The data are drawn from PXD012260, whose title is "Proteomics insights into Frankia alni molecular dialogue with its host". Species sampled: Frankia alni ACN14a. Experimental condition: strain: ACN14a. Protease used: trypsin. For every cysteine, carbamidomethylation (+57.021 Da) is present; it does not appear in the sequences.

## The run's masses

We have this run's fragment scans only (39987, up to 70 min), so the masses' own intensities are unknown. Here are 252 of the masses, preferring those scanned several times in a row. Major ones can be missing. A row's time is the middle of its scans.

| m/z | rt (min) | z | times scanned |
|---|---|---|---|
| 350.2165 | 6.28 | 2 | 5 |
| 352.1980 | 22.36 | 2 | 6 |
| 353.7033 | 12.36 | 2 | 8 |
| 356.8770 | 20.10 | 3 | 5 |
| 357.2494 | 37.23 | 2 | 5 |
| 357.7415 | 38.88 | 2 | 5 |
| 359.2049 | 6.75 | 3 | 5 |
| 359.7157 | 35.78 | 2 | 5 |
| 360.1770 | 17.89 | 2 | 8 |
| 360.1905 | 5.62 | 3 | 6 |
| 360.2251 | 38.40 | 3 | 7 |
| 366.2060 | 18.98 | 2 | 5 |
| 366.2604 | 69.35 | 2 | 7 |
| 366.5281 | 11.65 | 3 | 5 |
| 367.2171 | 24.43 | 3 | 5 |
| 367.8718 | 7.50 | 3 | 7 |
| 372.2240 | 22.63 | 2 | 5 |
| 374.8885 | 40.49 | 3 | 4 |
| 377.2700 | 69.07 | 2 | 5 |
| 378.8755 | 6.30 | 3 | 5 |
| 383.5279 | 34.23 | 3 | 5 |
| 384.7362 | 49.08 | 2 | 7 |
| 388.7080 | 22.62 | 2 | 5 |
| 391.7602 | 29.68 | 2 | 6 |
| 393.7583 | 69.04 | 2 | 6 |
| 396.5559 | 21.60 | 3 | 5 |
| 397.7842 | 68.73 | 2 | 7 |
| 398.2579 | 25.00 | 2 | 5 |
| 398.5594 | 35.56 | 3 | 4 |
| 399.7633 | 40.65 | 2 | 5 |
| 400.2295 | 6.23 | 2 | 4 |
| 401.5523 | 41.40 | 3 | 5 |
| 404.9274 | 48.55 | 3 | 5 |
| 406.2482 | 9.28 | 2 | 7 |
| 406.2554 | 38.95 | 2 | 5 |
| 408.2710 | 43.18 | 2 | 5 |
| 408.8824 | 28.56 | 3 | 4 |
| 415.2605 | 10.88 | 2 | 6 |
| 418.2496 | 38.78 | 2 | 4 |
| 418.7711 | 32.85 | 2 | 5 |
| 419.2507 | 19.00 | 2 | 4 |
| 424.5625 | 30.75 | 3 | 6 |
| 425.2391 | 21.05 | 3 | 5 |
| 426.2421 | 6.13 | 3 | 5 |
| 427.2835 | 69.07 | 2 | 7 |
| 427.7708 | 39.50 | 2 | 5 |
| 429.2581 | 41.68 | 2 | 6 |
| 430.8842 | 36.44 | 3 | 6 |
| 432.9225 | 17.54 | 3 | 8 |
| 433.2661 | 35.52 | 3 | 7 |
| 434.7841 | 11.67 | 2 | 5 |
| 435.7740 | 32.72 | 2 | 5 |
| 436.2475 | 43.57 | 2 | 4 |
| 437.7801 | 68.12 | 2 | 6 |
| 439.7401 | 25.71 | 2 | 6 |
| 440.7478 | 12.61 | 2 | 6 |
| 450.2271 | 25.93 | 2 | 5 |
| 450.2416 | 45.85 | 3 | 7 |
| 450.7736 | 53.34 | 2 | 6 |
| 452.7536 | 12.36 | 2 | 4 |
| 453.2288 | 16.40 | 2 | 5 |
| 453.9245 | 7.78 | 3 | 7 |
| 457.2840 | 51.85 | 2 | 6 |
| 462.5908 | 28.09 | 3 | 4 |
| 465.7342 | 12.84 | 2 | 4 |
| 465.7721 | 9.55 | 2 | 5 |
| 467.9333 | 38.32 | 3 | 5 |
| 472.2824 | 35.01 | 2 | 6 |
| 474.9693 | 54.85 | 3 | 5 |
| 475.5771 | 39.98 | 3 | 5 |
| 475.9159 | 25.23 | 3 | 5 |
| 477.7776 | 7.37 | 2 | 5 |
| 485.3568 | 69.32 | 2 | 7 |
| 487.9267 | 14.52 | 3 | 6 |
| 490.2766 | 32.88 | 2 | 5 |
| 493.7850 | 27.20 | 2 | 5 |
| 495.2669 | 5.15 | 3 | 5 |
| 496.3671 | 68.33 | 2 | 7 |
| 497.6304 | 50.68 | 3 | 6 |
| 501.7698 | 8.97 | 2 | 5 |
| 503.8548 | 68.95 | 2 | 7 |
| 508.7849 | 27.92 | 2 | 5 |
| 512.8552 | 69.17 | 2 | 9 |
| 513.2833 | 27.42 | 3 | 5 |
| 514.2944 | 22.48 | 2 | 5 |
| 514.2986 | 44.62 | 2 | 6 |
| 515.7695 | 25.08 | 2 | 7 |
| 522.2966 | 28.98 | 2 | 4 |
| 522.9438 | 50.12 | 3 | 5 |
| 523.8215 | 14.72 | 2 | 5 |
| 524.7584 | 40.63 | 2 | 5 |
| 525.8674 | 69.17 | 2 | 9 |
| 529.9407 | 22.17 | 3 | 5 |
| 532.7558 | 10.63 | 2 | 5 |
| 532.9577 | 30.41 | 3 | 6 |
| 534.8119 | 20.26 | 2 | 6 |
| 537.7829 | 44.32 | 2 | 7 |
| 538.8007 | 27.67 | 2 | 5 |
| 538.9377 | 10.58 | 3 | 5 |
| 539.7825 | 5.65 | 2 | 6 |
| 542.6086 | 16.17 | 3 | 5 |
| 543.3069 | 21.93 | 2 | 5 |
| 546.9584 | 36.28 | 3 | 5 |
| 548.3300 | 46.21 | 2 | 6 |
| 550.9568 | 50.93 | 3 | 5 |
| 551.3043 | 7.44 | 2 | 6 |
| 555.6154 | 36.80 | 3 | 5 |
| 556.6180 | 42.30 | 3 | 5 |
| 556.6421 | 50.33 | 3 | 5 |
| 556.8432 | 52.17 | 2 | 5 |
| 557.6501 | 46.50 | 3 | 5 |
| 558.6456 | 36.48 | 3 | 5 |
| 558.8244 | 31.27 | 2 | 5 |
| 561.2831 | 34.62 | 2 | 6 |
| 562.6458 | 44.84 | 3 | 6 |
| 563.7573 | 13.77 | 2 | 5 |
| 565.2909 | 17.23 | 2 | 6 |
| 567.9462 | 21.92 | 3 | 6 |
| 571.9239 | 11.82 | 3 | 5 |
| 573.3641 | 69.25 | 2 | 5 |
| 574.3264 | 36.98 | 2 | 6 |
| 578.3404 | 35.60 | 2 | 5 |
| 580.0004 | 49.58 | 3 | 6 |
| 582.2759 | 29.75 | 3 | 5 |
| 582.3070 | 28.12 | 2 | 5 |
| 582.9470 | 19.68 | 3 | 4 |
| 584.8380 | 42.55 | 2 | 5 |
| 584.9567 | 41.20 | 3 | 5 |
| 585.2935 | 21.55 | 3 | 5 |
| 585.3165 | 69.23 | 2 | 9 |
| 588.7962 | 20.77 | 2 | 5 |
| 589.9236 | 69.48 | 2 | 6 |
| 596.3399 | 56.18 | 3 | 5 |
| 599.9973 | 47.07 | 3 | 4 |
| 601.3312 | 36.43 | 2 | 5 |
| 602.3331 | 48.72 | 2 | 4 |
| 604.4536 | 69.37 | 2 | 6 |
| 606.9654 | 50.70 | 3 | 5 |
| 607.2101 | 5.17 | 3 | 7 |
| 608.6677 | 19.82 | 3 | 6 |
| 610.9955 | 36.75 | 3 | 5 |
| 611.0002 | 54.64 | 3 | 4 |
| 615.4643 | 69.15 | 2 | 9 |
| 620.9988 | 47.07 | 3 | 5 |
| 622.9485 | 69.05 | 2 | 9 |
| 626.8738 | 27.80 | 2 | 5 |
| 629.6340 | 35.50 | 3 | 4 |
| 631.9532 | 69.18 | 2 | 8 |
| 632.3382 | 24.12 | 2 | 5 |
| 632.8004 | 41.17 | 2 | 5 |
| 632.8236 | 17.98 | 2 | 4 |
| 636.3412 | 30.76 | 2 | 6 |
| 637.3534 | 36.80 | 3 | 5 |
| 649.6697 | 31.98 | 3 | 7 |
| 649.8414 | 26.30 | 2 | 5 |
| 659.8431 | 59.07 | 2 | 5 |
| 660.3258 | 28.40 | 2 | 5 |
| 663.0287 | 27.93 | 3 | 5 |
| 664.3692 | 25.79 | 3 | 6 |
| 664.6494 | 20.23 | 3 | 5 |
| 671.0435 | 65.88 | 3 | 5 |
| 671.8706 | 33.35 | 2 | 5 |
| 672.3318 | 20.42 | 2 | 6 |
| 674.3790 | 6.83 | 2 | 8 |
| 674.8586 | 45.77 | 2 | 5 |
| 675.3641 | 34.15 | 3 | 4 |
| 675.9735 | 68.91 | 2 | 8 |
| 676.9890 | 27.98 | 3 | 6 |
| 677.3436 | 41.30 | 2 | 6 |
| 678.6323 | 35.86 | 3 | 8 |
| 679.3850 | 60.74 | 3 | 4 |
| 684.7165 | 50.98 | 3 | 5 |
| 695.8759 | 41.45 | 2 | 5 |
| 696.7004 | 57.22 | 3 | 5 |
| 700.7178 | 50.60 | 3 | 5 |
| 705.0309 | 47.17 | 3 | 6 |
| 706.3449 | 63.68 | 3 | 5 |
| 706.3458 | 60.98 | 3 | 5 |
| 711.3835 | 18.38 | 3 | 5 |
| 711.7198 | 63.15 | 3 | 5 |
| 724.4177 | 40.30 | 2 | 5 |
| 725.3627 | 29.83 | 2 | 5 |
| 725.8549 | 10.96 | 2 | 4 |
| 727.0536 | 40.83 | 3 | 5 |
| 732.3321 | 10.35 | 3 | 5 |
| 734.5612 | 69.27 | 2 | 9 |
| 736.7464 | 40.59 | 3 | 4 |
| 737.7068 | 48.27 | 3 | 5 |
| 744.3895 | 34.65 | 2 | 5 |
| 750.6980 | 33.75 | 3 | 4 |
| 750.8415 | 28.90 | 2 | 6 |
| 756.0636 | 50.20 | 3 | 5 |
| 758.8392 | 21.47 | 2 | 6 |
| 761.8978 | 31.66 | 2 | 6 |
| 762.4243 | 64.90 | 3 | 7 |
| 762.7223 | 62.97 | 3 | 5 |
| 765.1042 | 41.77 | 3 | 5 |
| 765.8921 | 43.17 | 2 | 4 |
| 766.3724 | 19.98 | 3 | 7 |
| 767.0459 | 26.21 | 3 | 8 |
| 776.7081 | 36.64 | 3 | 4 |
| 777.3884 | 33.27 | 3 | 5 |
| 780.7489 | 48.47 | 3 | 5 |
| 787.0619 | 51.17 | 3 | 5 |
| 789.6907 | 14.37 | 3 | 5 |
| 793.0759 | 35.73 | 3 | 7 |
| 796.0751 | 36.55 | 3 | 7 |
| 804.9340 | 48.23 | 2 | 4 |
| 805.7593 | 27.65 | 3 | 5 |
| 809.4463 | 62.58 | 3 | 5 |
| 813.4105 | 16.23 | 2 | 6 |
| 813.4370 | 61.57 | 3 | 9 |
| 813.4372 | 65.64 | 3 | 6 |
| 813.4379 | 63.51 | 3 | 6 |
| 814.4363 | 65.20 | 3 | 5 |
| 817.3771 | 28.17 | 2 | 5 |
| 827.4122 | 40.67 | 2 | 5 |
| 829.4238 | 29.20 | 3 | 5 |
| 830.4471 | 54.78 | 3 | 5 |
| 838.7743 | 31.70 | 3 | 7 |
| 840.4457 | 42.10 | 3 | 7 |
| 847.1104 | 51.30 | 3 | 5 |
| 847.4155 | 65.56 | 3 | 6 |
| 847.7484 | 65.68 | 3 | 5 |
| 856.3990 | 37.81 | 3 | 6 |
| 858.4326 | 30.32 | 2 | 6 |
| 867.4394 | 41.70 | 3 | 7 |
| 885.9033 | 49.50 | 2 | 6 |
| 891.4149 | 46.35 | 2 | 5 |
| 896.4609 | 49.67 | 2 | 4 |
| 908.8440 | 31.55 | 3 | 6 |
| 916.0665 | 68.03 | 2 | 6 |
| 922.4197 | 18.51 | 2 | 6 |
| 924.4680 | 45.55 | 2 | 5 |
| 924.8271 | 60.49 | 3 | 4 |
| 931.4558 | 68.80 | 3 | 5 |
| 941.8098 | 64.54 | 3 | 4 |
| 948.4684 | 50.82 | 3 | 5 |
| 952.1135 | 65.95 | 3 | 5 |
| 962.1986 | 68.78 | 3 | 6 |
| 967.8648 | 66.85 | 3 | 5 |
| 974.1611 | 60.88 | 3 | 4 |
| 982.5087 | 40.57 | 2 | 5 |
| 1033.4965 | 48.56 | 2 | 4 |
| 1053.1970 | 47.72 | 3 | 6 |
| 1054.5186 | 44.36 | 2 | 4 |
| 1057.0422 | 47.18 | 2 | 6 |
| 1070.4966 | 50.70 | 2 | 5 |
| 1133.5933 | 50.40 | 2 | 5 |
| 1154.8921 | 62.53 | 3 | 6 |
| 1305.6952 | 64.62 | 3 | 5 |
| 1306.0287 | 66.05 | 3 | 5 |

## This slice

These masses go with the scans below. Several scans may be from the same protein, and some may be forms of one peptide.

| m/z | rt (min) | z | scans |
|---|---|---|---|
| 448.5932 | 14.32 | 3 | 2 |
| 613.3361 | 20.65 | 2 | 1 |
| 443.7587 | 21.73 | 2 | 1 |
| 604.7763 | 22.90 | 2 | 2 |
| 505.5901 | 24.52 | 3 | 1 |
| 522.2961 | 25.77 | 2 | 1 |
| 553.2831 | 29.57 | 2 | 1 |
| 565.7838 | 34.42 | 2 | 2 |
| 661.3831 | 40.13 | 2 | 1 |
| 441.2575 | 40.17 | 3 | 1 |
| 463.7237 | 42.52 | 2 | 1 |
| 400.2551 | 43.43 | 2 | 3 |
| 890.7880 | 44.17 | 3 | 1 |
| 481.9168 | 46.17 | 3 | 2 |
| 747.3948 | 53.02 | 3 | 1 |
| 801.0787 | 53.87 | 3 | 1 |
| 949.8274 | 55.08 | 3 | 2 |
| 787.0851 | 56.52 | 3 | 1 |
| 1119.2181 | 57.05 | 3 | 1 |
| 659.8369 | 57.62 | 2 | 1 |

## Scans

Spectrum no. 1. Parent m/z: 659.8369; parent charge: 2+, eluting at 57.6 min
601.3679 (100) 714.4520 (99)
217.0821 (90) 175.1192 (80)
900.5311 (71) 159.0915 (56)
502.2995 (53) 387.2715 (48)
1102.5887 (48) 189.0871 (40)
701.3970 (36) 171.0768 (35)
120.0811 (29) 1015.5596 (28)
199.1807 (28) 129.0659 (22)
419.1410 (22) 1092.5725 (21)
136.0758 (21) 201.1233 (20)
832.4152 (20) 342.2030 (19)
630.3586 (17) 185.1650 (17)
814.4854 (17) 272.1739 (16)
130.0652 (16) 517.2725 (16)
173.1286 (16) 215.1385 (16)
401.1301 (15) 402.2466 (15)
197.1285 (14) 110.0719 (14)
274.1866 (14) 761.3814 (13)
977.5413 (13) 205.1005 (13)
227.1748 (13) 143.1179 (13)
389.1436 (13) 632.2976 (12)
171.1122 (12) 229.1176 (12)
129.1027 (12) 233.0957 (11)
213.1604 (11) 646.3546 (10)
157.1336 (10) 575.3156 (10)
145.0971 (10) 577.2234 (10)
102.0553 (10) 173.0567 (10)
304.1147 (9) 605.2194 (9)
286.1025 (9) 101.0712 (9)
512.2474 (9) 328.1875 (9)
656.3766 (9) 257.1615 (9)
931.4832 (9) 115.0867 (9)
Top hit: TDSDWLVDIVR (0.99)
Protein: DUF58 domain-containing protein (FRAAL2158, Q0RNS9)
Peak annotations: {"immonium W": 159.0915, "y1": 175.1192, "int. LV-CO": 185.1650, "a2": 189.0871, "int. DI-CO": 201.1233, "int. LV": 213.1604, "b2": 217.0821, "int. DI": 229.1176, "y2-NH3": 257.1615, "y2": 274.1866, "b3-H2O": 286.1025, "b3": 304.1147, "int. LVD": 328.1875, "y3": 387.2715, "int. SDW": 389.1436, "b4-H2O": 401.1301, "b4": 419.1410, "y4": 502.2995, "a5": 577.2234, "y5": 601.3679, "b5": 605.2194, "y6": 714.4520, "y7": 900.5311, "y8": 1015.5596, "y9": 1102.5887}

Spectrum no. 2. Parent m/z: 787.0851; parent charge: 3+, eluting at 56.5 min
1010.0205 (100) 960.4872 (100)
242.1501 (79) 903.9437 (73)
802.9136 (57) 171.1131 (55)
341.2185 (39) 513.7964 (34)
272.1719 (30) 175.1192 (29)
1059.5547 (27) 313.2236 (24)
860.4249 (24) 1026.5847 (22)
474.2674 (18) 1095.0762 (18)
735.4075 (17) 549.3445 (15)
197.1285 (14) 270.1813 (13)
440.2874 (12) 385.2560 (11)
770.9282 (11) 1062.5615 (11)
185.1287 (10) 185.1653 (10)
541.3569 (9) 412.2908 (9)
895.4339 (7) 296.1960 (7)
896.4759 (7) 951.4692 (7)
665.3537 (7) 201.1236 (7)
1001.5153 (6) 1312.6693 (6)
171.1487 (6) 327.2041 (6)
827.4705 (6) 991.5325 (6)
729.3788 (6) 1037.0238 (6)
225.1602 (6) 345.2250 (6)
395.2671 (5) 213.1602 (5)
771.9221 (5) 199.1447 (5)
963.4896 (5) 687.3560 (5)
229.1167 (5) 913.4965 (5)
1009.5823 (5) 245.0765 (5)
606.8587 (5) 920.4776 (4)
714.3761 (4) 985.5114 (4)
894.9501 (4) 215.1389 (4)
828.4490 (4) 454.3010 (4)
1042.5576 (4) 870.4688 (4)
Top hit: GLAVVISDFQSTDLGWERPLR (0.99)
Protein: DUF58 domain-containing protein (FRAAL2158, Q0RNS9)
Peak annotations: {"b2": 171.1131, "int. VV-CO": 171.1487, "y1": 175.1192, "int. LA": 185.1287, "int. VI-CO": 185.1653, "int. VV": 199.1447, "int. IS": 201.1236, "int. VI": 213.1602, "int. DL": 229.1167, "b3": 242.1501, "int. AVV": 270.1813, "a4": 313.2236, "b4": 341.2185, "y3": 385.2560, "a5": 412.2908, "b5": 440.2874, "y8²⁺": 513.7964, "y4": 541.3569, "y11²⁺": 665.3537, "y12²⁺": 729.3788, "y13²⁺": 802.9136, "y14²⁺": 860.4249, "y15-NH3²⁺": 895.4339, "y7-NH3": 896.4759, "y15²⁺": 903.9437, "y7": 913.4965, "y16²⁺": 960.4872, "y17-NH3²⁺": 1001.5153, "y17²⁺": 1010.0205, "y8": 1026.5847, "y18²⁺": 1059.5547, "y19²⁺": 1095.0762, "y11-NH3": 1312.6693}

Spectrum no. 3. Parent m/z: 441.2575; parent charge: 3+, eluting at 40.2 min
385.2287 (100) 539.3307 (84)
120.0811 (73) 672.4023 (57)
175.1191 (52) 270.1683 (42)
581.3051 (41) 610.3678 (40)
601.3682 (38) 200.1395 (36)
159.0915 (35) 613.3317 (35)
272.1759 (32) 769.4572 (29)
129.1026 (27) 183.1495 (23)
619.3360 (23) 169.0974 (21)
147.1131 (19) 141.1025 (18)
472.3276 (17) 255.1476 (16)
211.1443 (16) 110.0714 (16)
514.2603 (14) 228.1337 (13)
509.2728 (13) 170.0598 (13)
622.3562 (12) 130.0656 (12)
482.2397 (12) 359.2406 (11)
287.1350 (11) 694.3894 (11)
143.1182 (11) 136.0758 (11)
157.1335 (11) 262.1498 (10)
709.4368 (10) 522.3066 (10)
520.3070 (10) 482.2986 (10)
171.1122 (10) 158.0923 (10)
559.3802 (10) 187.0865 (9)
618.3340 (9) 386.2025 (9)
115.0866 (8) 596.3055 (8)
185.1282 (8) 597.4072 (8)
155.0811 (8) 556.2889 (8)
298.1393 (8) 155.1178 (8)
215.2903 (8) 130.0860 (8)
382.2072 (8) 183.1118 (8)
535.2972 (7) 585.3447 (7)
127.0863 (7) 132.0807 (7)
Top hit: NITANVVAPGPIR (0.98)
Protein: 3-oxoacyl-[acyl-carrier-protein] reductase (fabG, Q0RH73)
Peak annotations: {"y1-NH3": 158.0923, "y1": 175.1191, "a2": 200.1395, "b2": 228.1337, "y5²⁺": 270.1683, "int. TAN": 287.1350, "b4-H2O": 382.2072, "int. TANV": 386.2025, "b5": 514.2603, "y5-NH3": 522.3066, "y5": 539.3307, "b6-NH3": 596.3055, "y6": 610.3678, "b6": 613.3317, "b7-H2O": 694.3894, "y7": 709.4368}
Probable second peptide in the scan: LPAELLAR (2+, m/z 441.77): b2 211.1443, y3 359.2406, y4 472.3276, y5 601.3682, y6 672.4023, y7 769.4572

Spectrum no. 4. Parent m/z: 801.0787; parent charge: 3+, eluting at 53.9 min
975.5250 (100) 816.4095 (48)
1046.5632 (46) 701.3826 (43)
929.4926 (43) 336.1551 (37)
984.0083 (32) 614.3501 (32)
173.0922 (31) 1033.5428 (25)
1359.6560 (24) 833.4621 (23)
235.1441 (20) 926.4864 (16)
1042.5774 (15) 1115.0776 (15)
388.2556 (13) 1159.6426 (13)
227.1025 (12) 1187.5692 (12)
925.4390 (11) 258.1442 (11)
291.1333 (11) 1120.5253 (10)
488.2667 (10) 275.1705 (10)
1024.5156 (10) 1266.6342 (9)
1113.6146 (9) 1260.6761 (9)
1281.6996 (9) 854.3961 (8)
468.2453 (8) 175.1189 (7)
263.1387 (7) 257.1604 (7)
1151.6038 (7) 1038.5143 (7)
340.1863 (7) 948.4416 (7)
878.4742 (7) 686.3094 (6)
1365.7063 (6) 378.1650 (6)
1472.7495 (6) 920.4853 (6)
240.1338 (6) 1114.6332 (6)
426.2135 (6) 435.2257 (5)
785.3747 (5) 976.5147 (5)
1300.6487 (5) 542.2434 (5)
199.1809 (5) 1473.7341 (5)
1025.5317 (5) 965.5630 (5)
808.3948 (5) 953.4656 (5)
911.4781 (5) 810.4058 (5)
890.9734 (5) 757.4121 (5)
Top hit: TAYVDADLRDPAAILDSPELQK (0.99)
Protein: Methyltransferase (FRAAL0617, Q0RT12)
Peak annotations: {"b2": 173.0922, "int. PE": 227.1025, "int. YV-CO": 235.1441, "int. PAA": 240.1338, "y2-H2O": 257.1604, "y2-NH3": 258.1442, "int. YV": 263.1387, "y2": 275.1705, "b3": 336.1551, "int. PEL": 340.1863, "int. YVD": 378.1650, "y3": 388.2556, "b4": 435.2257, "int. PELQ": 468.2453, "y5": 614.3501, "y6": 701.3826, "y7": 816.4095, "y15²⁺": 833.4621, "y16²⁺": 890.9734, "y8-H2O": 911.4781, "y17²⁺": 926.4864, "y8": 929.4926, "y18²⁺": 984.0083, "y19²⁺": 1033.5428, "y9": 1042.5774, "y10": 1113.6146, "y20²⁺": 1115.0776, "b10": 1120.5253, "y12": 1281.6996, "b13": 1359.6560, "b14": 1472.7495}

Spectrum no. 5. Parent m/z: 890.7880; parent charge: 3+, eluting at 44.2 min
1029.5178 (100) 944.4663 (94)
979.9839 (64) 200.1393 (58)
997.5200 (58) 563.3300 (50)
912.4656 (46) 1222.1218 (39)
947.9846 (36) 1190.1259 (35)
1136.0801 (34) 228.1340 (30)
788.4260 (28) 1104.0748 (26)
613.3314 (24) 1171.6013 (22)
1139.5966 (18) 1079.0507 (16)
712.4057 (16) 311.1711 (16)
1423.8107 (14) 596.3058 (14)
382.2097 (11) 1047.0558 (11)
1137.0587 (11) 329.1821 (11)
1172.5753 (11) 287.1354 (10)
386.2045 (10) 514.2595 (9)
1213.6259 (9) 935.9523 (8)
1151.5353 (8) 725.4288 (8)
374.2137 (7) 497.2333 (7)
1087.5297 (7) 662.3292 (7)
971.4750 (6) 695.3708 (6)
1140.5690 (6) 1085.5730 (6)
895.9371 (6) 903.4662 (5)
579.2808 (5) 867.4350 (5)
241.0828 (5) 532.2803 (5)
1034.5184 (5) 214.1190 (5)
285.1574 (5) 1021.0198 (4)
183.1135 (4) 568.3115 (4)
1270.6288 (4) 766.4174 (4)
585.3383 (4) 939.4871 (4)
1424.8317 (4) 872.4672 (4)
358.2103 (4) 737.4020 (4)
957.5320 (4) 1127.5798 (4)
Compared with scan 3, the neutral mass is about 1348.59 Da heavier. Recurring here: that scan's b2, b5 and b6. Shifted by that mass, divided by the ion's charge: scan 3's y5²⁺ to 944.4663 (y17²⁺ here).
Top hit: NITANVVAPGPIRTDM[Oxidation]TDALTEAQR (0.99)
Protein: 3-oxoacyl-[acyl-carrier-protein] reductase (fabG, Q0RH73)
Peak annotations: {"a2": 200.1393, "int. NV": 214.1190, "b2": 228.1340, "int. ANV": 285.1574, "int. TAN": 287.1354, "b3-H2O": 311.1711, "b3": 329.1821, "y3": 374.2137, "b4-H2O": 382.2097, "y7-NH3²⁺": 386.2045, "b5-NH3": 497.2333, "b5": 514.2595, "a6": 585.3383, "b6-NH3": 596.3058, "b6": 613.3314, "b7-NH3": 695.3708, "b7": 712.4057, "b8-NH3": 766.4174, "y7": 788.4260, "y15²⁺": 867.4350, "y16²⁺": 895.9371, "y17-CH4SO²⁺": 912.4656, "y17-NH3²⁺": 935.9523, "y17²⁺": 944.4663, "y18-CH4SO²⁺": 947.9846, "y18-NH3²⁺": 971.4750, "y18²⁺": 979.9839, "y19-CH4SO²⁺": 997.5200, "y19²⁺": 1029.5178, "y20-CH4SO²⁺": 1047.0558, "y20²⁺": 1079.0507, "y21-CH4SO²⁺": 1104.0748, "y21²⁺": 1136.0801, "y22-CH4SO²⁺": 1139.5966, "b22-NH3²⁺": 1140.5690, "y10": 1151.5353, "y22²⁺": 1171.6013, "y23²⁺": 1222.1218}

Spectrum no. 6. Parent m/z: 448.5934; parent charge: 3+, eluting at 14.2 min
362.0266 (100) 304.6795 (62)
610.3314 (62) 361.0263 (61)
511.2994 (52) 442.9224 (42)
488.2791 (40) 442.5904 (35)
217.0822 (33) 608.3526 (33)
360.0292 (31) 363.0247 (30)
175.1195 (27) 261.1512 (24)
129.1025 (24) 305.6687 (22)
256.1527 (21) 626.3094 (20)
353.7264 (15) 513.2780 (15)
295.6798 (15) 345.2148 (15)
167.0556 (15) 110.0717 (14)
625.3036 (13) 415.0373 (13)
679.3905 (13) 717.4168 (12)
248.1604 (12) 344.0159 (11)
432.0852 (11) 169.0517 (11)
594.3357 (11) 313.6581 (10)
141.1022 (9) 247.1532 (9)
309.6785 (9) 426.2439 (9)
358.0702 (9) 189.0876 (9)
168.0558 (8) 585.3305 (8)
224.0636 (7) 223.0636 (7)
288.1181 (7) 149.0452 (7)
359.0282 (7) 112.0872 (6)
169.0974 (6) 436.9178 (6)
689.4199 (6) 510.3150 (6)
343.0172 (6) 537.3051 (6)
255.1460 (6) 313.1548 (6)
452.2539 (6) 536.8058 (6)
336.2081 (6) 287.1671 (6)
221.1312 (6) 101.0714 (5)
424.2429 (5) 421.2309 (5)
Top hit: QRGVPFQLRSR (0.85); other (0.15)
Protein: Methyltransferase (FRAAL0617, Q0RT12)
Peak annotations: {"a1": 101.0714, "immonium R-NH3": 112.0872, "y1": 175.1195, "b4²⁺": 221.1312, "precursor-H2O³⁺": 442.5904, "precursor-NH3³⁺": 442.9224, "y7²⁺": 452.2539, "b10²⁺": 585.3305, "y10²⁺": 608.3526}

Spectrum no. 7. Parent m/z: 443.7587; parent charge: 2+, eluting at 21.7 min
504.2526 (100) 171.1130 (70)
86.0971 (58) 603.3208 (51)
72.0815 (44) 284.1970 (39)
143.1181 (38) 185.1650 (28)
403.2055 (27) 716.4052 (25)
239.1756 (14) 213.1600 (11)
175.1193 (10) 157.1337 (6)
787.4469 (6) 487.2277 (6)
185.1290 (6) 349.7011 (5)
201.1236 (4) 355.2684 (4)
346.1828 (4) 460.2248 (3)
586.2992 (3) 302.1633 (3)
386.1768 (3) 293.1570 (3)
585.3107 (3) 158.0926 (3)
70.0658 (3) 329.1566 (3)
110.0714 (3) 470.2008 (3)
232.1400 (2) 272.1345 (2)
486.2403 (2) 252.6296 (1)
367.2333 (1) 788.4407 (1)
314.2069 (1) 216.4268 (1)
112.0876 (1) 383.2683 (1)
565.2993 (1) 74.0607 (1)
Top hit: VALVTGGNR (0.99)
Protein: 3-oxoacyl-[acyl-carrier-protein] reductase (fabG, Q0RH73)
Peak annotations: {"immonium V": 72.0815, "immonium T": 74.0607, "immonium L/I": 86.0971, "immonium R-NH3": 112.0876, "a2": 143.1181, "int. AL-CO": 157.1337, "y1-NH3": 158.0926, "b2": 171.1130, "y1": 175.1193, "int. AL": 185.1290, "int. LV-CO": 185.1650, "int. VT": 201.1236, "int. LV": 213.1600, "y5²⁺": 252.6296, "y2-NH3": 272.1345, "b3": 284.1970, "y6-H2O²⁺": 293.1570, "y6²⁺": 302.1633, "int. LVT": 314.2069, "y3-NH3": 329.1566, "y3": 346.1828, "y7-H2O²⁺": 349.7011, "a4": 355.2684, "b4": 383.2683, "y4-NH3": 386.1768, "y4": 403.2055, "y5-H2O": 486.2403, "y5-NH3": 487.2277, "y5": 504.2526, "y6-H2O": 585.3107, "y6-NH3": 586.2992, "y6": 603.3208, "y7": 716.4052, "y8": 787.4469}

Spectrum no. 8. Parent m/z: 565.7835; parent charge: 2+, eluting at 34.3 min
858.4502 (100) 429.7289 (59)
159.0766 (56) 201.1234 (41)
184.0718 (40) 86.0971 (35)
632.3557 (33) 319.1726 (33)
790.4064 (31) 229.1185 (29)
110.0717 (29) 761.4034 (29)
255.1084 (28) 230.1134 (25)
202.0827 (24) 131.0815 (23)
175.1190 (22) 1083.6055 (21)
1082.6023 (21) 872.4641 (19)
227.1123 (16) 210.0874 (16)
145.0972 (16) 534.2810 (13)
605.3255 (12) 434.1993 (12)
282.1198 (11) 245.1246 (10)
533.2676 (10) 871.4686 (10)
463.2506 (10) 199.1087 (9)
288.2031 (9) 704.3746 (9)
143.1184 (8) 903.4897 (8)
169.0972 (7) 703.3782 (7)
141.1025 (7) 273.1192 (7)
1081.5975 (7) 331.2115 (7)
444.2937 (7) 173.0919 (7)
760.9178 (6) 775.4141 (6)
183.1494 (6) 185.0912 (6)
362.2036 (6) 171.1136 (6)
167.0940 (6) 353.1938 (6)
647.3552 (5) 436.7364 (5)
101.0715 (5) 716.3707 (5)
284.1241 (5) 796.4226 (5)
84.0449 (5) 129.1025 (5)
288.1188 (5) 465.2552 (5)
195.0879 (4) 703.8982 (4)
Top hit: GGSAPEGMLGVR (0.99)
Protein: 3-oxoacyl-[acyl-carrier-protein] reductase (fabG, Q0RH73)
Peak annotations: {"immonium E-H2O": 84.0449, "immonium L/I": 86.0971, "y1": 175.1190, "b3-H2O": 184.0718, "b3": 202.0827, "a4": 245.1246, "b4-H2O": 255.1084, "b4": 273.1192, "int. PEG": 284.1241, "y3": 331.2115, "y8²⁺": 429.7289, "y4": 444.2937, "y6": 632.3557, "y7": 761.4034, "y8": 858.4502}
Probable second peptide in the scan: TGAVSGHPLPAGLVDGSR (3+, m/z 564.30): b2 159.0766, b3 230.1134, y3 319.1726, y4 434.1993, y5 533.2676, y7 703.3782, y9 871.4686, y11 1081.5975

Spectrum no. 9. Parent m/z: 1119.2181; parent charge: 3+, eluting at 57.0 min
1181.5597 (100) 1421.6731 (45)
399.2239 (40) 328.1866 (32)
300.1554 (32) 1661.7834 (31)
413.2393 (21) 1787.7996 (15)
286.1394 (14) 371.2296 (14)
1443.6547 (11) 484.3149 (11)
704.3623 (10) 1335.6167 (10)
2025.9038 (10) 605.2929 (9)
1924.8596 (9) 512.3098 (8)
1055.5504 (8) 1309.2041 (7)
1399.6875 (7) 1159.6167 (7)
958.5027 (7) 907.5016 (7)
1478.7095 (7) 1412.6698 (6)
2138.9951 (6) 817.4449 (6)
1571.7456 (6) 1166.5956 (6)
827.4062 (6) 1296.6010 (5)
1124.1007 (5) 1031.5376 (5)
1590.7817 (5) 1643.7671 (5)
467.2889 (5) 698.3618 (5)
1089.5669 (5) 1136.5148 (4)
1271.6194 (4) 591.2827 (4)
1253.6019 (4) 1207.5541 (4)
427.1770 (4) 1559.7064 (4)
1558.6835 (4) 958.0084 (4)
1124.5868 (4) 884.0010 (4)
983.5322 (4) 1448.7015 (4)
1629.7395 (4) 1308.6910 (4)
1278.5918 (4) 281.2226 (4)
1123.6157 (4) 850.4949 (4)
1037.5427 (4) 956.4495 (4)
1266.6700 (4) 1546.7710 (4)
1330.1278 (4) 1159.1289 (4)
Top hit: LVDALPSGSYLVLTHGTADFDPGAEEFAAAYR as its M+2 isotope (0.90)
Protein: Methyltransferase (FRAAL0617, Q0RT12)
Peak annotations: {"int. VDA": 286.1394, "int. DAL": 300.1554, "b3": 328.1866, "a4": 371.2296, "b4": 399.2239, "a5": 484.3149, "b5": 512.3098, "y11²⁺": 591.2827, "int. PSGSYL": 605.2929, "y6": 698.3618, "y7": 827.4062, "y8": 956.4495, "y11": 1181.5597, "y12-H2O": 1278.5918, "y12": 1296.6010, "y27-H2O²⁺": 1412.6698, "y27²⁺": 1421.6731, "y13": 1443.6547, "y14": 1558.6835, "y15": 1629.7395, "y17": 1787.7996, "y18": 1924.8596, "y19": 2025.9038, "y20": 2138.9951}

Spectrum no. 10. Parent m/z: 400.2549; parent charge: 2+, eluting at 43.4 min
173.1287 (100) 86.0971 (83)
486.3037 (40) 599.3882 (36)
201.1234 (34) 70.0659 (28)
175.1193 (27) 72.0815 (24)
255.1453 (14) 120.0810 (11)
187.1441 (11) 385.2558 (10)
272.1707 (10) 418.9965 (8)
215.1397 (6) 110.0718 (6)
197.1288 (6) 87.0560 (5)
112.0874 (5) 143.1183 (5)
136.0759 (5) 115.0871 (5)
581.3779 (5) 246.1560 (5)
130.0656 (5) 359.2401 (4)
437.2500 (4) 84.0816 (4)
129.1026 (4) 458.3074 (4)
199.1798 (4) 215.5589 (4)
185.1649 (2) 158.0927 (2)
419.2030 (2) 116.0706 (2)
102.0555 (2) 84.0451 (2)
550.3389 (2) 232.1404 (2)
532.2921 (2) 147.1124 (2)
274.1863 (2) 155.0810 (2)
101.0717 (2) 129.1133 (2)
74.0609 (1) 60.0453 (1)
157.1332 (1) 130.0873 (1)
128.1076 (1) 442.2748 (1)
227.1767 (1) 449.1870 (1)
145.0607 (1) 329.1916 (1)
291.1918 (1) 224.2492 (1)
Top hit: SLLTLPR (0.99)
Protein: DUF58 domain-containing protein (FRAAL2158, Q0RNS9)
Peak annotations: {"a1": 60.0453, "immonium P": 70.0659, "immonium T": 74.0609, "immonium L/I": 86.0971, "immonium R-NH3": 112.0874, "immonium R": 129.1133, "y1-NH3": 158.0927, "a2": 173.1287, "y1": 175.1193, "int. LT-CO": 187.1441, "int. LT-H2O": 197.1288, "int. LL-CO": 199.1798, "b2": 201.1234, "int. LT": 215.1397, "int. LL": 227.1767, "y2-NH3": 255.1453, "y2": 272.1707, "y5-H2O²⁺": 291.1918, "y3": 385.2558, "y4": 486.3037, "y5-H2O": 581.3779, "y5": 599.3882}

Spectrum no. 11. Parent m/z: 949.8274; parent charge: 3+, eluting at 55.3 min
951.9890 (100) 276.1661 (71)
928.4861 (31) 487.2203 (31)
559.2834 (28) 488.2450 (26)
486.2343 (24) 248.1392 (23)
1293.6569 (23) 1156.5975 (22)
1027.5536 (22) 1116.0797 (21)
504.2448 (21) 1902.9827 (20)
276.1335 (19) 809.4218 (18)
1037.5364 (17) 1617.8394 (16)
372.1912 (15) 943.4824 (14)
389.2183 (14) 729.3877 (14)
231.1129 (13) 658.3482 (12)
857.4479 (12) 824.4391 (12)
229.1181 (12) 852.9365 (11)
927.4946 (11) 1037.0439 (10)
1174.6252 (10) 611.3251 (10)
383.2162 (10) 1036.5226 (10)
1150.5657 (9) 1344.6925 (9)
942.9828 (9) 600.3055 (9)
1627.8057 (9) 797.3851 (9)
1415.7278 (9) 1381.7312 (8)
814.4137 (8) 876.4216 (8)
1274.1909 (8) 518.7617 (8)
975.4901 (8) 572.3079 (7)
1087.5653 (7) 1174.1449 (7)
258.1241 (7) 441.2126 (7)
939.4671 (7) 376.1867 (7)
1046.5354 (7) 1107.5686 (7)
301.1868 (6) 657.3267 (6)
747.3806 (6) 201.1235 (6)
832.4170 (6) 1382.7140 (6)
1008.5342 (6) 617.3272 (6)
Top hit: QFLDIGTGIPTSPNLHEVAQAVAPDTR (0.90); QFLDIGTGIPTSPNLHEVAQGIAPDTR (0.10)
The evidence is split between these peptides.
Protein: Methyltransferase (FRAAL0617, Q0RT12)
Peak annotations for the leading candidate: {"int. LD-CO": 201.1235, "int. LD": 229.1181, "a2": 248.1392, "b2-H2O": 258.1241, "b2": 276.1335, "y2": 276.1661, "b3-NH3": 372.1912, "int. FLD": 376.1867, "b3": 389.2183, "b4-H2O": 486.2343, "b4-NH3": 487.2203, "y4": 488.2450, "b4": 504.2448, "y5": 559.2834, "b5-NH3": 600.3055, "b5": 617.3272, "b6-NH3": 657.3267, "y6": 658.3482, "y7": 729.3877, "y15²⁺": 809.4218, "b8-H2O": 814.4137, "b8": 832.4170, "y16²⁺": 852.9365, "y8": 857.4479, "b9-H2O": 927.4946, "y9": 928.4861, "y18-H2O²⁺": 942.9828, "y18-NH3²⁺": 943.4824, "y18²⁺": 951.9890, "y19²⁺": 1008.5342, "y10": 1027.5536, "y20²⁺": 1037.0439, "y20²⁺+i": 1037.5364, "y21²⁺": 1087.5653, "y22-NH3²⁺": 1107.5686, "y22²⁺": 1116.0797, "y11": 1156.5975, "y12": 1293.6569, "y15": 1617.8394, "y18": 1902.9827}

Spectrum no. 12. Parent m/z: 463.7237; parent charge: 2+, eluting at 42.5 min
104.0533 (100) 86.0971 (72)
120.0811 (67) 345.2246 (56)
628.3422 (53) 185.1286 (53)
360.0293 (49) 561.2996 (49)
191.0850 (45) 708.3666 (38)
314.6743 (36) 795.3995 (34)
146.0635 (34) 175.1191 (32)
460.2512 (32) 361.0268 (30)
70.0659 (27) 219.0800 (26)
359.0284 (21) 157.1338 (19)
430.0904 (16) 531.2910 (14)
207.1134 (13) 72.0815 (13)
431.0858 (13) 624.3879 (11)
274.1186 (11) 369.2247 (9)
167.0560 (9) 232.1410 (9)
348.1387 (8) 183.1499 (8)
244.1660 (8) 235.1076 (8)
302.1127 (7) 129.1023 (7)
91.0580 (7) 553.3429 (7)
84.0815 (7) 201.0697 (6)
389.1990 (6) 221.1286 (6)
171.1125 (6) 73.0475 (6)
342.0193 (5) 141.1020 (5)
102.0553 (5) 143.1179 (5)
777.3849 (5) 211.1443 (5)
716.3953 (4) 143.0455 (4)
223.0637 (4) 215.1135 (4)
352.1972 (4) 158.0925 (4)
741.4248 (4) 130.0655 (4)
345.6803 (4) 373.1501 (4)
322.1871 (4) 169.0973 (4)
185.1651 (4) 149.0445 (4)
Top hit: MSFTDLGR (0.99)
Protein: AsnC-family transcriptional regulator (Partial) (FRAAL3761, Q0RJA8)
Peak annotations: {"immonium L/I": 86.0971, "immonium M": 104.0533, "immonium F": 120.0811, "int. LG-CO": 143.1179, "y1-NH3": 158.0925, "int. LG": 171.1125, "y1": 175.1191, "a2": 191.0850, "b2-H2O": 201.0697, "int. SF-CO": 207.1134, "y2-NH3": 215.1135, "b2": 219.0800, "y2": 232.1410, "int. SF": 235.1076, "y3": 345.2246, "y6-H2O²⁺": 345.6803, "b3-H2O": 348.1387, "y7-H2O²⁺": 389.1990, "y4": 460.2512, "y5": 561.2996, "y6": 708.3666, "y7-H2O": 777.3849, "y7": 795.3995}

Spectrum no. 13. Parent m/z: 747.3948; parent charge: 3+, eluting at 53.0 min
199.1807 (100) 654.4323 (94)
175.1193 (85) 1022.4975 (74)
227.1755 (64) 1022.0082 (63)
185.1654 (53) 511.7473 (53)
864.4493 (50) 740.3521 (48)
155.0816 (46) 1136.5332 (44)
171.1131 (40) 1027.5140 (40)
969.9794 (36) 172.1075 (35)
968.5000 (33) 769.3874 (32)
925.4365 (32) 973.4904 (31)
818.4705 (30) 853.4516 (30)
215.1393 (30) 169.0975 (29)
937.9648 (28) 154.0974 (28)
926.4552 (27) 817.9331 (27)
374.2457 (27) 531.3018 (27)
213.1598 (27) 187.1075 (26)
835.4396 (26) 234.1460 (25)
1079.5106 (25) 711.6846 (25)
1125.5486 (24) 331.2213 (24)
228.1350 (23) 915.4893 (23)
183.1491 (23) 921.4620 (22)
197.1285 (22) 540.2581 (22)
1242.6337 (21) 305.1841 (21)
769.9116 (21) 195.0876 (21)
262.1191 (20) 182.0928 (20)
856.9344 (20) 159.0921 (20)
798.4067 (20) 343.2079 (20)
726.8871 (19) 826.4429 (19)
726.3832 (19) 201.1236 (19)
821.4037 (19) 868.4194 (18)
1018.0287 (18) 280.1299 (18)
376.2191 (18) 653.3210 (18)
Top hit: LIFVSSVVASTGGPGQSNYAASK (0.90)
Protein: 3-oxoacyl-[acyl-carrier-protein] reductase (fabG, Q0RH73)
Peak annotations: {"a2": 199.1807, "b2": 227.1755, "y2": 234.1460, "y3": 305.1841, "b3": 374.2457, "y4": 376.2191, "y10²⁺": 511.7473, "y11²⁺": 540.2581, "y6": 653.3210, "y7": 740.3521, "y8": 868.4194, "y9": 925.4365, "y10": 1022.4975, "y11": 1079.5106, "y12": 1136.5332}

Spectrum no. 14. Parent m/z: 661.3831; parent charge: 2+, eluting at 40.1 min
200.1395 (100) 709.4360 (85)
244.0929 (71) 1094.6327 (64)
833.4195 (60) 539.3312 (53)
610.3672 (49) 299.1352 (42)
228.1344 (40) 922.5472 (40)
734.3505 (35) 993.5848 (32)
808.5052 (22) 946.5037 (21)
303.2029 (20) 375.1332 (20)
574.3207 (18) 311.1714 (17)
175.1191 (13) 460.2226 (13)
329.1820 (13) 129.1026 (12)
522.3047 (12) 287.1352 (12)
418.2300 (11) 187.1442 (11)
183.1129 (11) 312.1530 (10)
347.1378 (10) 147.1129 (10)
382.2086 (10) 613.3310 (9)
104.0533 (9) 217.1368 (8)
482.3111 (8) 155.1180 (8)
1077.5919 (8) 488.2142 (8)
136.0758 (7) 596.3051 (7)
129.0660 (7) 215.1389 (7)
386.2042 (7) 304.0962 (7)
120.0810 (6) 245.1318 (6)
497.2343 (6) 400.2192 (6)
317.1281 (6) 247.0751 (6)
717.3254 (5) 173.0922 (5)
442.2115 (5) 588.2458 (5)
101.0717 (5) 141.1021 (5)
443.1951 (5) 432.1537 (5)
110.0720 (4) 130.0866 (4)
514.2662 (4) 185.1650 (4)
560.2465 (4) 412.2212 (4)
Same neutral mass as scan 3, at another charge and at about the same time. Recurring here: that scan's b2, b5, b6, y1, y5, y6 and y7.
Top hit: NITANVVAPGPIR (0.99)
Protein: 3-oxoacyl-[acyl-carrier-protein] reductase (fabG, Q0RH73)
Peak annotations: {"int. TA": 173.0922, "y1": 175.1191, "int. IT-CO": 187.1442, "a2": 200.1395, "int. IT": 215.1389, "b2": 228.1344, "int. TAN": 287.1352, "b3-H2O": 311.1714, "b3-NH3": 312.1530, "b3": 329.1820, "b4-H2O": 382.2086, "int. TANV": 386.2042, "b4": 400.2192, "b5-NH3": 497.2343, "b5": 514.2662, "y5-NH3": 522.3047, "y5": 539.3312, "b6-NH3": 596.3051, "y6": 610.3672, "b6": 613.3310, "y7": 709.4360, "y8": 808.5052, "y9": 922.5472, "y10": 993.5848, "y11": 1094.6327}
Probable second peptide in the scan: AGDMIVCGVDGVK (2+, m/z 660.82): b2 129.0660, y1 147.1129, b3 244.0929, y3 303.2029, b4 375.1332, y4 418.2300, b5 488.2142, y6 574.3207, y7 734.3505, y8 833.4195, y9 946.5037

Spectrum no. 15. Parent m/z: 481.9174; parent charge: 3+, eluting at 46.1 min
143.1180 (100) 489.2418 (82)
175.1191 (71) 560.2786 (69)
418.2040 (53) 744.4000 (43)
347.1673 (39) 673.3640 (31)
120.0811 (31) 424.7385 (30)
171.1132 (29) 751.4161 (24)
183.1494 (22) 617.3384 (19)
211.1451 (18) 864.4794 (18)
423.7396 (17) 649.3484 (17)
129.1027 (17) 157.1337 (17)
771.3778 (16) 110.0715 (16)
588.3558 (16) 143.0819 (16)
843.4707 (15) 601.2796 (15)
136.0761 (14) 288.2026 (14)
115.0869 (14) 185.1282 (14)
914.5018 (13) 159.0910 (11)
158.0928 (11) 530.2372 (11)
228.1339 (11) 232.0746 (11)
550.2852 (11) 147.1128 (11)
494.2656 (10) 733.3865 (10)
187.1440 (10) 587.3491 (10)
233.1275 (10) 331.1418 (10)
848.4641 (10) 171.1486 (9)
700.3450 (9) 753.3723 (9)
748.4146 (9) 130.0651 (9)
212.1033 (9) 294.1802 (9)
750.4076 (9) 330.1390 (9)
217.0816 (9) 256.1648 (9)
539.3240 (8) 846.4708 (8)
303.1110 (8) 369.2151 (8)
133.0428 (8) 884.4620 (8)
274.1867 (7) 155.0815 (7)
Top hit: GIGAACAVALAAAGDR (0.99)
Protein: 3-oxoacyl-[acyl-carrier-protein] reductase (fabG, Q0RH73)
Peak annotations: {"int. AA-CO": 115.0869, "immonium C(cam)": 133.0428, "int. AA": 143.0819, "a2": 143.1180, "int. AL-CO": 157.1337, "y1-NH3": 158.0928, "b2": 171.1132, "y1": 175.1191, "int. AL": 185.1282, "b3": 228.1339, "int. AC": 232.0746, "int. ALA": 256.1648, "int. AAC": 303.1110, "y3-NH3": 330.1390, "int. CAV": 331.1418, "y3": 347.1673, "y4": 418.2040, "y5": 489.2418, "b6": 530.2372, "y6": 560.2786, "b7": 601.2796, "y7": 673.3640, "b8": 700.3450, "y8": 744.4000, "b9-H2O": 753.3723, "b9": 771.3778, "y9": 843.4707, "b10": 884.4620, "y10": 914.5018}

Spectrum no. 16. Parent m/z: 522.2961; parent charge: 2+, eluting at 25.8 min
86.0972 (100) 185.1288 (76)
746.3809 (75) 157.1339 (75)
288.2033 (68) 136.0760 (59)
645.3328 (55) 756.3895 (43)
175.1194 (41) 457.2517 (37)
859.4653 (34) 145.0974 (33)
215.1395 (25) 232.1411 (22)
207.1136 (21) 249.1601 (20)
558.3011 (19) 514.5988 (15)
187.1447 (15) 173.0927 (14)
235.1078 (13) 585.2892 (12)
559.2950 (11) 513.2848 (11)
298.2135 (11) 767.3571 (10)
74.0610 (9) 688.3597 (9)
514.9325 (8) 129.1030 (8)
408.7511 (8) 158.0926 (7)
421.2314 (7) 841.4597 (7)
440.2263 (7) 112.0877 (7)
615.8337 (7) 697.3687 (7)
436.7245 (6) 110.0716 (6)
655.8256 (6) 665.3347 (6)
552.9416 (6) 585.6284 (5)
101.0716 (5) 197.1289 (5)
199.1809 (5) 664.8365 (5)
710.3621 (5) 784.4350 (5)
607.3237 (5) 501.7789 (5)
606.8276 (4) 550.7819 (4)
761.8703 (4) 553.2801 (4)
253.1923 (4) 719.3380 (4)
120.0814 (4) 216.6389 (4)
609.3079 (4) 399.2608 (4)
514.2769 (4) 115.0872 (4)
Top hit: ALLTSTPQGR (0.99)
Protein: Methyltransferase (FRAAL0617, Q0RT12)
Peak annotations: {"immonium T": 74.0610, "immonium L/I": 86.0972, "immonium Q": 101.0716, "immonium R-NH3": 112.0877, "a2": 157.1339, "y1-NH3": 158.0926, "y1": 175.1194, "b2": 185.1288, "int. LT-CO": 187.1447, "int. LT-H2O": 197.1289, "int. LT": 215.1395, "y2": 232.1411, "b3": 298.2135, "b4": 399.2608, "y8-H2O²⁺": 421.2314, "y4-NH3": 440.2263, "y4": 457.2517, "y5": 558.3011, "y6": 645.3328, "y7": 746.3809, "y8-H2O": 841.4597, "y8": 859.4653}

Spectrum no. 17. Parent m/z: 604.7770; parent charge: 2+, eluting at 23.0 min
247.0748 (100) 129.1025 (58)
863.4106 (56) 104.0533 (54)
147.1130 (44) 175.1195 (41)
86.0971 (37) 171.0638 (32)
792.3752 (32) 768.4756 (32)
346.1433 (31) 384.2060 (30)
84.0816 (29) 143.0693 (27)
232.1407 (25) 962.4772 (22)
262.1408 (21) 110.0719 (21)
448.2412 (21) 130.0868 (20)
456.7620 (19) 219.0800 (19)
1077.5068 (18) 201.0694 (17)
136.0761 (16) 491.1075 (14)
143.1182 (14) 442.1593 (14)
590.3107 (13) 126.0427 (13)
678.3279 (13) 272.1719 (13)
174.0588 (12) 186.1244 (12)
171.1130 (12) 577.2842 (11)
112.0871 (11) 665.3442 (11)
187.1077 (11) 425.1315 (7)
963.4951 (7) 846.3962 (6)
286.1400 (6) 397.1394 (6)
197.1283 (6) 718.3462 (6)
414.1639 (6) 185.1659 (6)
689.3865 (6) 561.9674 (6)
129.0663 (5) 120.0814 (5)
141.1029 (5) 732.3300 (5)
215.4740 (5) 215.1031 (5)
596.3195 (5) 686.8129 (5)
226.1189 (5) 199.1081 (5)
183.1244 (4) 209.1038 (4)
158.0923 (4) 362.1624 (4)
Top hit: MDVANTESVDK (0.99)
Protein: 3-oxoacyl-[acyl-carrier-protein] reductase (fabG, Q0RH73)
Peak annotations: {"immonium K-NH3": 84.0816, "immonium M": 104.0533, "y1-H2O": 129.1025, "y1-NH3": 130.0868, "int. VA-CO": 143.1182, "y1": 147.1130, "int. VA": 171.1130, "int. SV": 187.1077, "int. DV": 215.1031, "a2": 219.0800, "b2": 247.0748, "y2": 262.1408, "int. DVA": 286.1400, "b3": 346.1433, "y4": 448.2412, "y5": 577.2842, "y6": 678.3279, "y7": 792.3752, "y8": 863.4106, "y9": 962.4772, "y10": 1077.5068}

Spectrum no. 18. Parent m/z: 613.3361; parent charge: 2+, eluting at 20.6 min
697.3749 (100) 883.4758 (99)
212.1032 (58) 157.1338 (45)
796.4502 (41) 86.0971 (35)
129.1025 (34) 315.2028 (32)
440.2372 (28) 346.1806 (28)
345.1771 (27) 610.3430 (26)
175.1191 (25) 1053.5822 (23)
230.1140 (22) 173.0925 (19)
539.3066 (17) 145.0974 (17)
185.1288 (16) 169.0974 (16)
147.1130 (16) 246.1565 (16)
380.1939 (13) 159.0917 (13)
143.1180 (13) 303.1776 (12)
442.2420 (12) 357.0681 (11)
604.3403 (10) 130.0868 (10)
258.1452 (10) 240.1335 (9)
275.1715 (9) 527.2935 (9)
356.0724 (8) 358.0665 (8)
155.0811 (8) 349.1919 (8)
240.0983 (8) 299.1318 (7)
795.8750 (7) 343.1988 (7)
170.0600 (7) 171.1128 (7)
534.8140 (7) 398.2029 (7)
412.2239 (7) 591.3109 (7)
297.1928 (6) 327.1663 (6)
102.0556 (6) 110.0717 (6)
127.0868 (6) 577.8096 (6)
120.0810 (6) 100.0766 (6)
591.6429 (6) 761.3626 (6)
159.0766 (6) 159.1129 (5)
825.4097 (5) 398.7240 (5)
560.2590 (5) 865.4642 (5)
Top hit: ATGLSVSAVHQR (0.99)
Protein: AsnC-family transcriptional regulator (Partial) (FRAAL3761, Q0RJA8)
Peak annotations: {"immonium L/I": 86.0971, "immonium H": 110.0717, "int. GL-CO": 143.1180, "a2": 145.0974, "b2-H2O": 155.0811, "int. TG": 159.0766, "int. GL": 171.1128, "b2": 173.0925, "y1": 175.1191, "b3-H2O": 212.1032, "b3": 230.1140, "int. GLS-H2O": 240.1335, "int. GLS": 258.1452, "y2": 303.1776, "a4": 315.2028, "b4": 343.1988, "int. SVSA": 345.1771, "y6²⁺": 349.1919, "y7²⁺": 398.7240, "b5-H2O": 412.2239, "y3": 440.2372, "y8²⁺": 442.2420, "y10²⁺": 527.2935, "y4": 539.3066, "y5": 610.3430, "y6": 697.3749, "y7": 796.4502, "y8-H2O": 865.4642, "y8": 883.4758, "y10": 1053.5822}

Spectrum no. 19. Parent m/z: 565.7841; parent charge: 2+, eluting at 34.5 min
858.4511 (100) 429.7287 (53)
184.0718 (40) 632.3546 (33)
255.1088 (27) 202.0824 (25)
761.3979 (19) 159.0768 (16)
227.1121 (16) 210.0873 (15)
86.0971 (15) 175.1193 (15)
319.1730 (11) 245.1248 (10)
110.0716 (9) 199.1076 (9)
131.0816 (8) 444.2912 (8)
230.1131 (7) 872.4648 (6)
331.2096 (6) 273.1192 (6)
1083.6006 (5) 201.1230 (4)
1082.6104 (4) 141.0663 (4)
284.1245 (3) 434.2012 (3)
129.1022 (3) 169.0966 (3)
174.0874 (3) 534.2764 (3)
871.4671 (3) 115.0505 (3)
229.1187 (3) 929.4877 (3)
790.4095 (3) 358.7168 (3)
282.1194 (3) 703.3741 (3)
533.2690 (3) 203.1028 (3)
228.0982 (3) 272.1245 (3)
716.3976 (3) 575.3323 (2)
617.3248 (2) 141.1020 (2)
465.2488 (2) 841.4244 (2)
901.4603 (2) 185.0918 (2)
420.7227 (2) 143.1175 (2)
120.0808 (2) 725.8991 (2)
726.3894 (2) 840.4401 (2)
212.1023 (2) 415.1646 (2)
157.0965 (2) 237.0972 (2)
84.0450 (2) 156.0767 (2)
Same precursor as scan 8 and at about the same time. Recurring here: that scan's b4, y1, y3, y4, y6, y7, y8 and y8²⁺.
Top hit: GGSAPEGMLGVR (0.99)
Protein: 3-oxoacyl-[acyl-carrier-protein] reductase (fabG, Q0RH73)
Peak annotations: {"immonium E-H2O": 84.0450, "immonium L/I": 86.0971, "b2": 115.0505, "int. GV-CO": 129.1022, "int. AP-CO": 141.1020, "int. GV": 157.0965, "int. AP": 169.0966, "a3": 174.0874, "y1": 175.1193, "b3-H2O": 184.0718, "b3": 202.0824, "a4": 245.1248, "b4-H2O": 255.1088, "b4": 273.1192, "int. PEG": 284.1245, "y3": 331.2096, "int. PEGM": 415.1646, "y8-H2O²⁺": 420.7227, "y8²⁺": 429.7287, "y4": 444.2912, "y9²⁺": 465.2488, "y5": 575.3323, "y6": 632.3546, "y7": 761.3979, "y8-H2O": 840.4401, "y8-NH3": 841.4244, "y8": 858.4511, "y9": 929.4877}
Probable second peptide in the scan: TGAVSGHPLPAGLVDGSR (3+, m/z 564.30): b2 159.0768, b3 230.1131, y3 319.1730, y4 434.2012, y5 533.2690, y7 703.3741, y9 871.4671

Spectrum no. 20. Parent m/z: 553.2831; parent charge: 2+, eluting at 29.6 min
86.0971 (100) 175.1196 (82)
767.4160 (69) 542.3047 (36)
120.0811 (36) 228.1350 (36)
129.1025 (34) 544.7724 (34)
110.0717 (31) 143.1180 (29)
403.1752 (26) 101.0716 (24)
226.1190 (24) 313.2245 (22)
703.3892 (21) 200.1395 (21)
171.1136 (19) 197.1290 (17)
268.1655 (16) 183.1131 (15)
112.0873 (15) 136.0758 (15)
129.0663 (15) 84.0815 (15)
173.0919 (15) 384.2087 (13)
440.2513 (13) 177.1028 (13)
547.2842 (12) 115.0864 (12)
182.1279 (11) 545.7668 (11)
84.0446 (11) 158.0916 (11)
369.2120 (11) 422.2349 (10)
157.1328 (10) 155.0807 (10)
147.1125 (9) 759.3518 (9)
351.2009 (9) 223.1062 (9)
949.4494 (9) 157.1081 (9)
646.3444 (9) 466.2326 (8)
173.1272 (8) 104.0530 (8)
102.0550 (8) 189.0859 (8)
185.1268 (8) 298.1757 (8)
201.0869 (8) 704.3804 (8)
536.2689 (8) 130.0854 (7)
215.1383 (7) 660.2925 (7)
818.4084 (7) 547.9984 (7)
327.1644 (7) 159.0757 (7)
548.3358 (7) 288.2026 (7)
Top hit: RMDWAVTAR (0.99)
Protein: DUF58 domain-containing protein (FRAAL2158, Q0RNS9)
Peak annotations: {"immonium M": 104.0530, "immonium R-NH3": 112.0873, "y1-H2O": 157.1081, "y1-NH3": 158.0916, "y1": 175.1196, "b3": 403.1752, "b8²⁺": 466.2326, "precursor-NH3²⁺": 544.7724, "b5": 660.2925, "y6": 703.3892, "b6": 759.3518, "y7": 818.4084, "y8": 949.4494}

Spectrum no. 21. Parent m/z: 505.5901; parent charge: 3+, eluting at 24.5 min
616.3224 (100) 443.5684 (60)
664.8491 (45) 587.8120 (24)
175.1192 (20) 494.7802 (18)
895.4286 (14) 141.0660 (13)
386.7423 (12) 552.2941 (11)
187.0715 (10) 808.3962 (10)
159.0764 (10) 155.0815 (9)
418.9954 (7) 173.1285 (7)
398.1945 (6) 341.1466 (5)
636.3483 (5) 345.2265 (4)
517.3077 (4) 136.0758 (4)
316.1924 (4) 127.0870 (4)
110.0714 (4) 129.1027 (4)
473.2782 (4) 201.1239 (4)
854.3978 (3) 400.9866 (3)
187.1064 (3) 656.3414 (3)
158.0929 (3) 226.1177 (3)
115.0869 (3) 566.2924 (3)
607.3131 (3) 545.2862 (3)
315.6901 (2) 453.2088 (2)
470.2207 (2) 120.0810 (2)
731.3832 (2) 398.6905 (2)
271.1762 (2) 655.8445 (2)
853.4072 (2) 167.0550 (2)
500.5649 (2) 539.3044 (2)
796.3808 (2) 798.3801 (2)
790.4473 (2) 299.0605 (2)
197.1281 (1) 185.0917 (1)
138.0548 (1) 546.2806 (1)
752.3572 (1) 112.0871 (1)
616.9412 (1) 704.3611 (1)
Top hit: ADPGADTDRVGATLR (0.99)
Protein: Methyltransferase (FRAAL0617, Q0RT12)
Peak annotations: {"immonium R-NH3": 112.0871, "int. PG-CO": 127.0870, "int. PG": 155.0815, "y1-NH3": 158.0929, "a2": 159.0764, "y1": 175.1192, "b2": 187.0715, "int. PGA": 226.1177, "y2-NH3": 271.1762, "b4": 341.1466, "y7²⁺": 386.7423, "y13³⁺": 443.5684, "y9²⁺": 494.7802, "y5": 517.3077, "y10²⁺": 552.2941, "y11²⁺": 587.8120, "y12-H2O²⁺": 607.3131, "y12²⁺": 616.3224, "y13-H2O²⁺": 655.8445, "y13-NH3²⁺": 656.3414, "y13²⁺": 664.8491}

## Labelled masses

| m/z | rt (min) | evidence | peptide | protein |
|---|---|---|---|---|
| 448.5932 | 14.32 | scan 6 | QRGVPFQLRSR | Methyltransferase (Q0RT12) |
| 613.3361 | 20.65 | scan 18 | ATGLSVSAVHQR | AsnC-family transcriptional regulator (Partial) (Q0RJA8) |
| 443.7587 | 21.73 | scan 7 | VALVTGGNR | fabG |
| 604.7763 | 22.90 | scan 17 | MDVANTESVDK | fabG |
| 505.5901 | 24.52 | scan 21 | ADPGADTDRVGATLR | Methyltransferase (Q0RT12) |
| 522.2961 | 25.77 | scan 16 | ALLTSTPQGR | Methyltransferase (Q0RT12) |
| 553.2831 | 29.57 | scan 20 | RMDWAVTAR | DUF58 domain-containing protein (Q0RNS9) |
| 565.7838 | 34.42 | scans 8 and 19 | GGSAPEGMLGVR | fabG |
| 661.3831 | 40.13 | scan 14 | NITANVVAPGPIR | fabG |
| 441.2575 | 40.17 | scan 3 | NITANVVAPGPIR | fabG |
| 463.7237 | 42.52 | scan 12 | MSFTDLGR | AsnC-family transcriptional regulator (Partial) (Q0RJA8) |
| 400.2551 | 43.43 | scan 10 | SLLTLPR | DUF58 domain-containing protein (Q0RNS9) |
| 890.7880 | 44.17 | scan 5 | NITANVVAPGPIRTDM[Oxidation]TDALTEAQR | fabG |
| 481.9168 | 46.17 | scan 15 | GIGAACAVALAAAGDR | fabG |
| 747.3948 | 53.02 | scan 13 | LIFVSSVVASTGGPGQSNYAASK | fabG |
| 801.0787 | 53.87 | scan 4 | TAYVDADLRDPAAILDSPELQK | Methyltransferase (Q0RT12) |
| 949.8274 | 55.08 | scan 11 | QFLDIGTGIPTSPNLHEVAQAVAPDTR | Methyltransferase (Q0RT12) |
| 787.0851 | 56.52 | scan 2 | GLAVVISDFQSTDLGWERPLR | DUF58 domain-containing protein (Q0RNS9) |
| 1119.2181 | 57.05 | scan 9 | LVDALPSGSYLVLTHGTADFDPGAEEFAAAYR as its M+2 isotope | Methyltransferase (Q0RT12) |
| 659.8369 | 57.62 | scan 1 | TDSDWLVDIVR | DUF58 domain-containing protein (Q0RNS9) |

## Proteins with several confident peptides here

- Scans 1, 2, 10 and 20: 4 peptides of DUF58 domain-containing protein (FRAAL2158, Q0RNS9). These scans cover residues 63-71, 157-163, 196-216 and 294-304 of its 336 residues.
- Scans 3, 5, 7, 8, 13, 14, 15, 17 and 19: 7 peptides of 3-oxoacyl-[acyl-carrier-protein] reductase (fabG, Q0RH73). These scans cover residues 8-32, 39-61, 126-148 and 166-190 of its 238 residues.
- Scans 4, 6, 9, 11, 16 and 21: 6 peptides of Methyltransferase (FRAAL0617, Q0RT12). These scans cover residues 9-23, 86-112, 128-159 and 191-233 of its 281 residues.
- Scans 12 and 18: 2 peptides of AsnC-family transcriptional regulator (Partial) (FRAAL3761, Q0RJA8). These scans cover residues 19-38 of its 147 residues.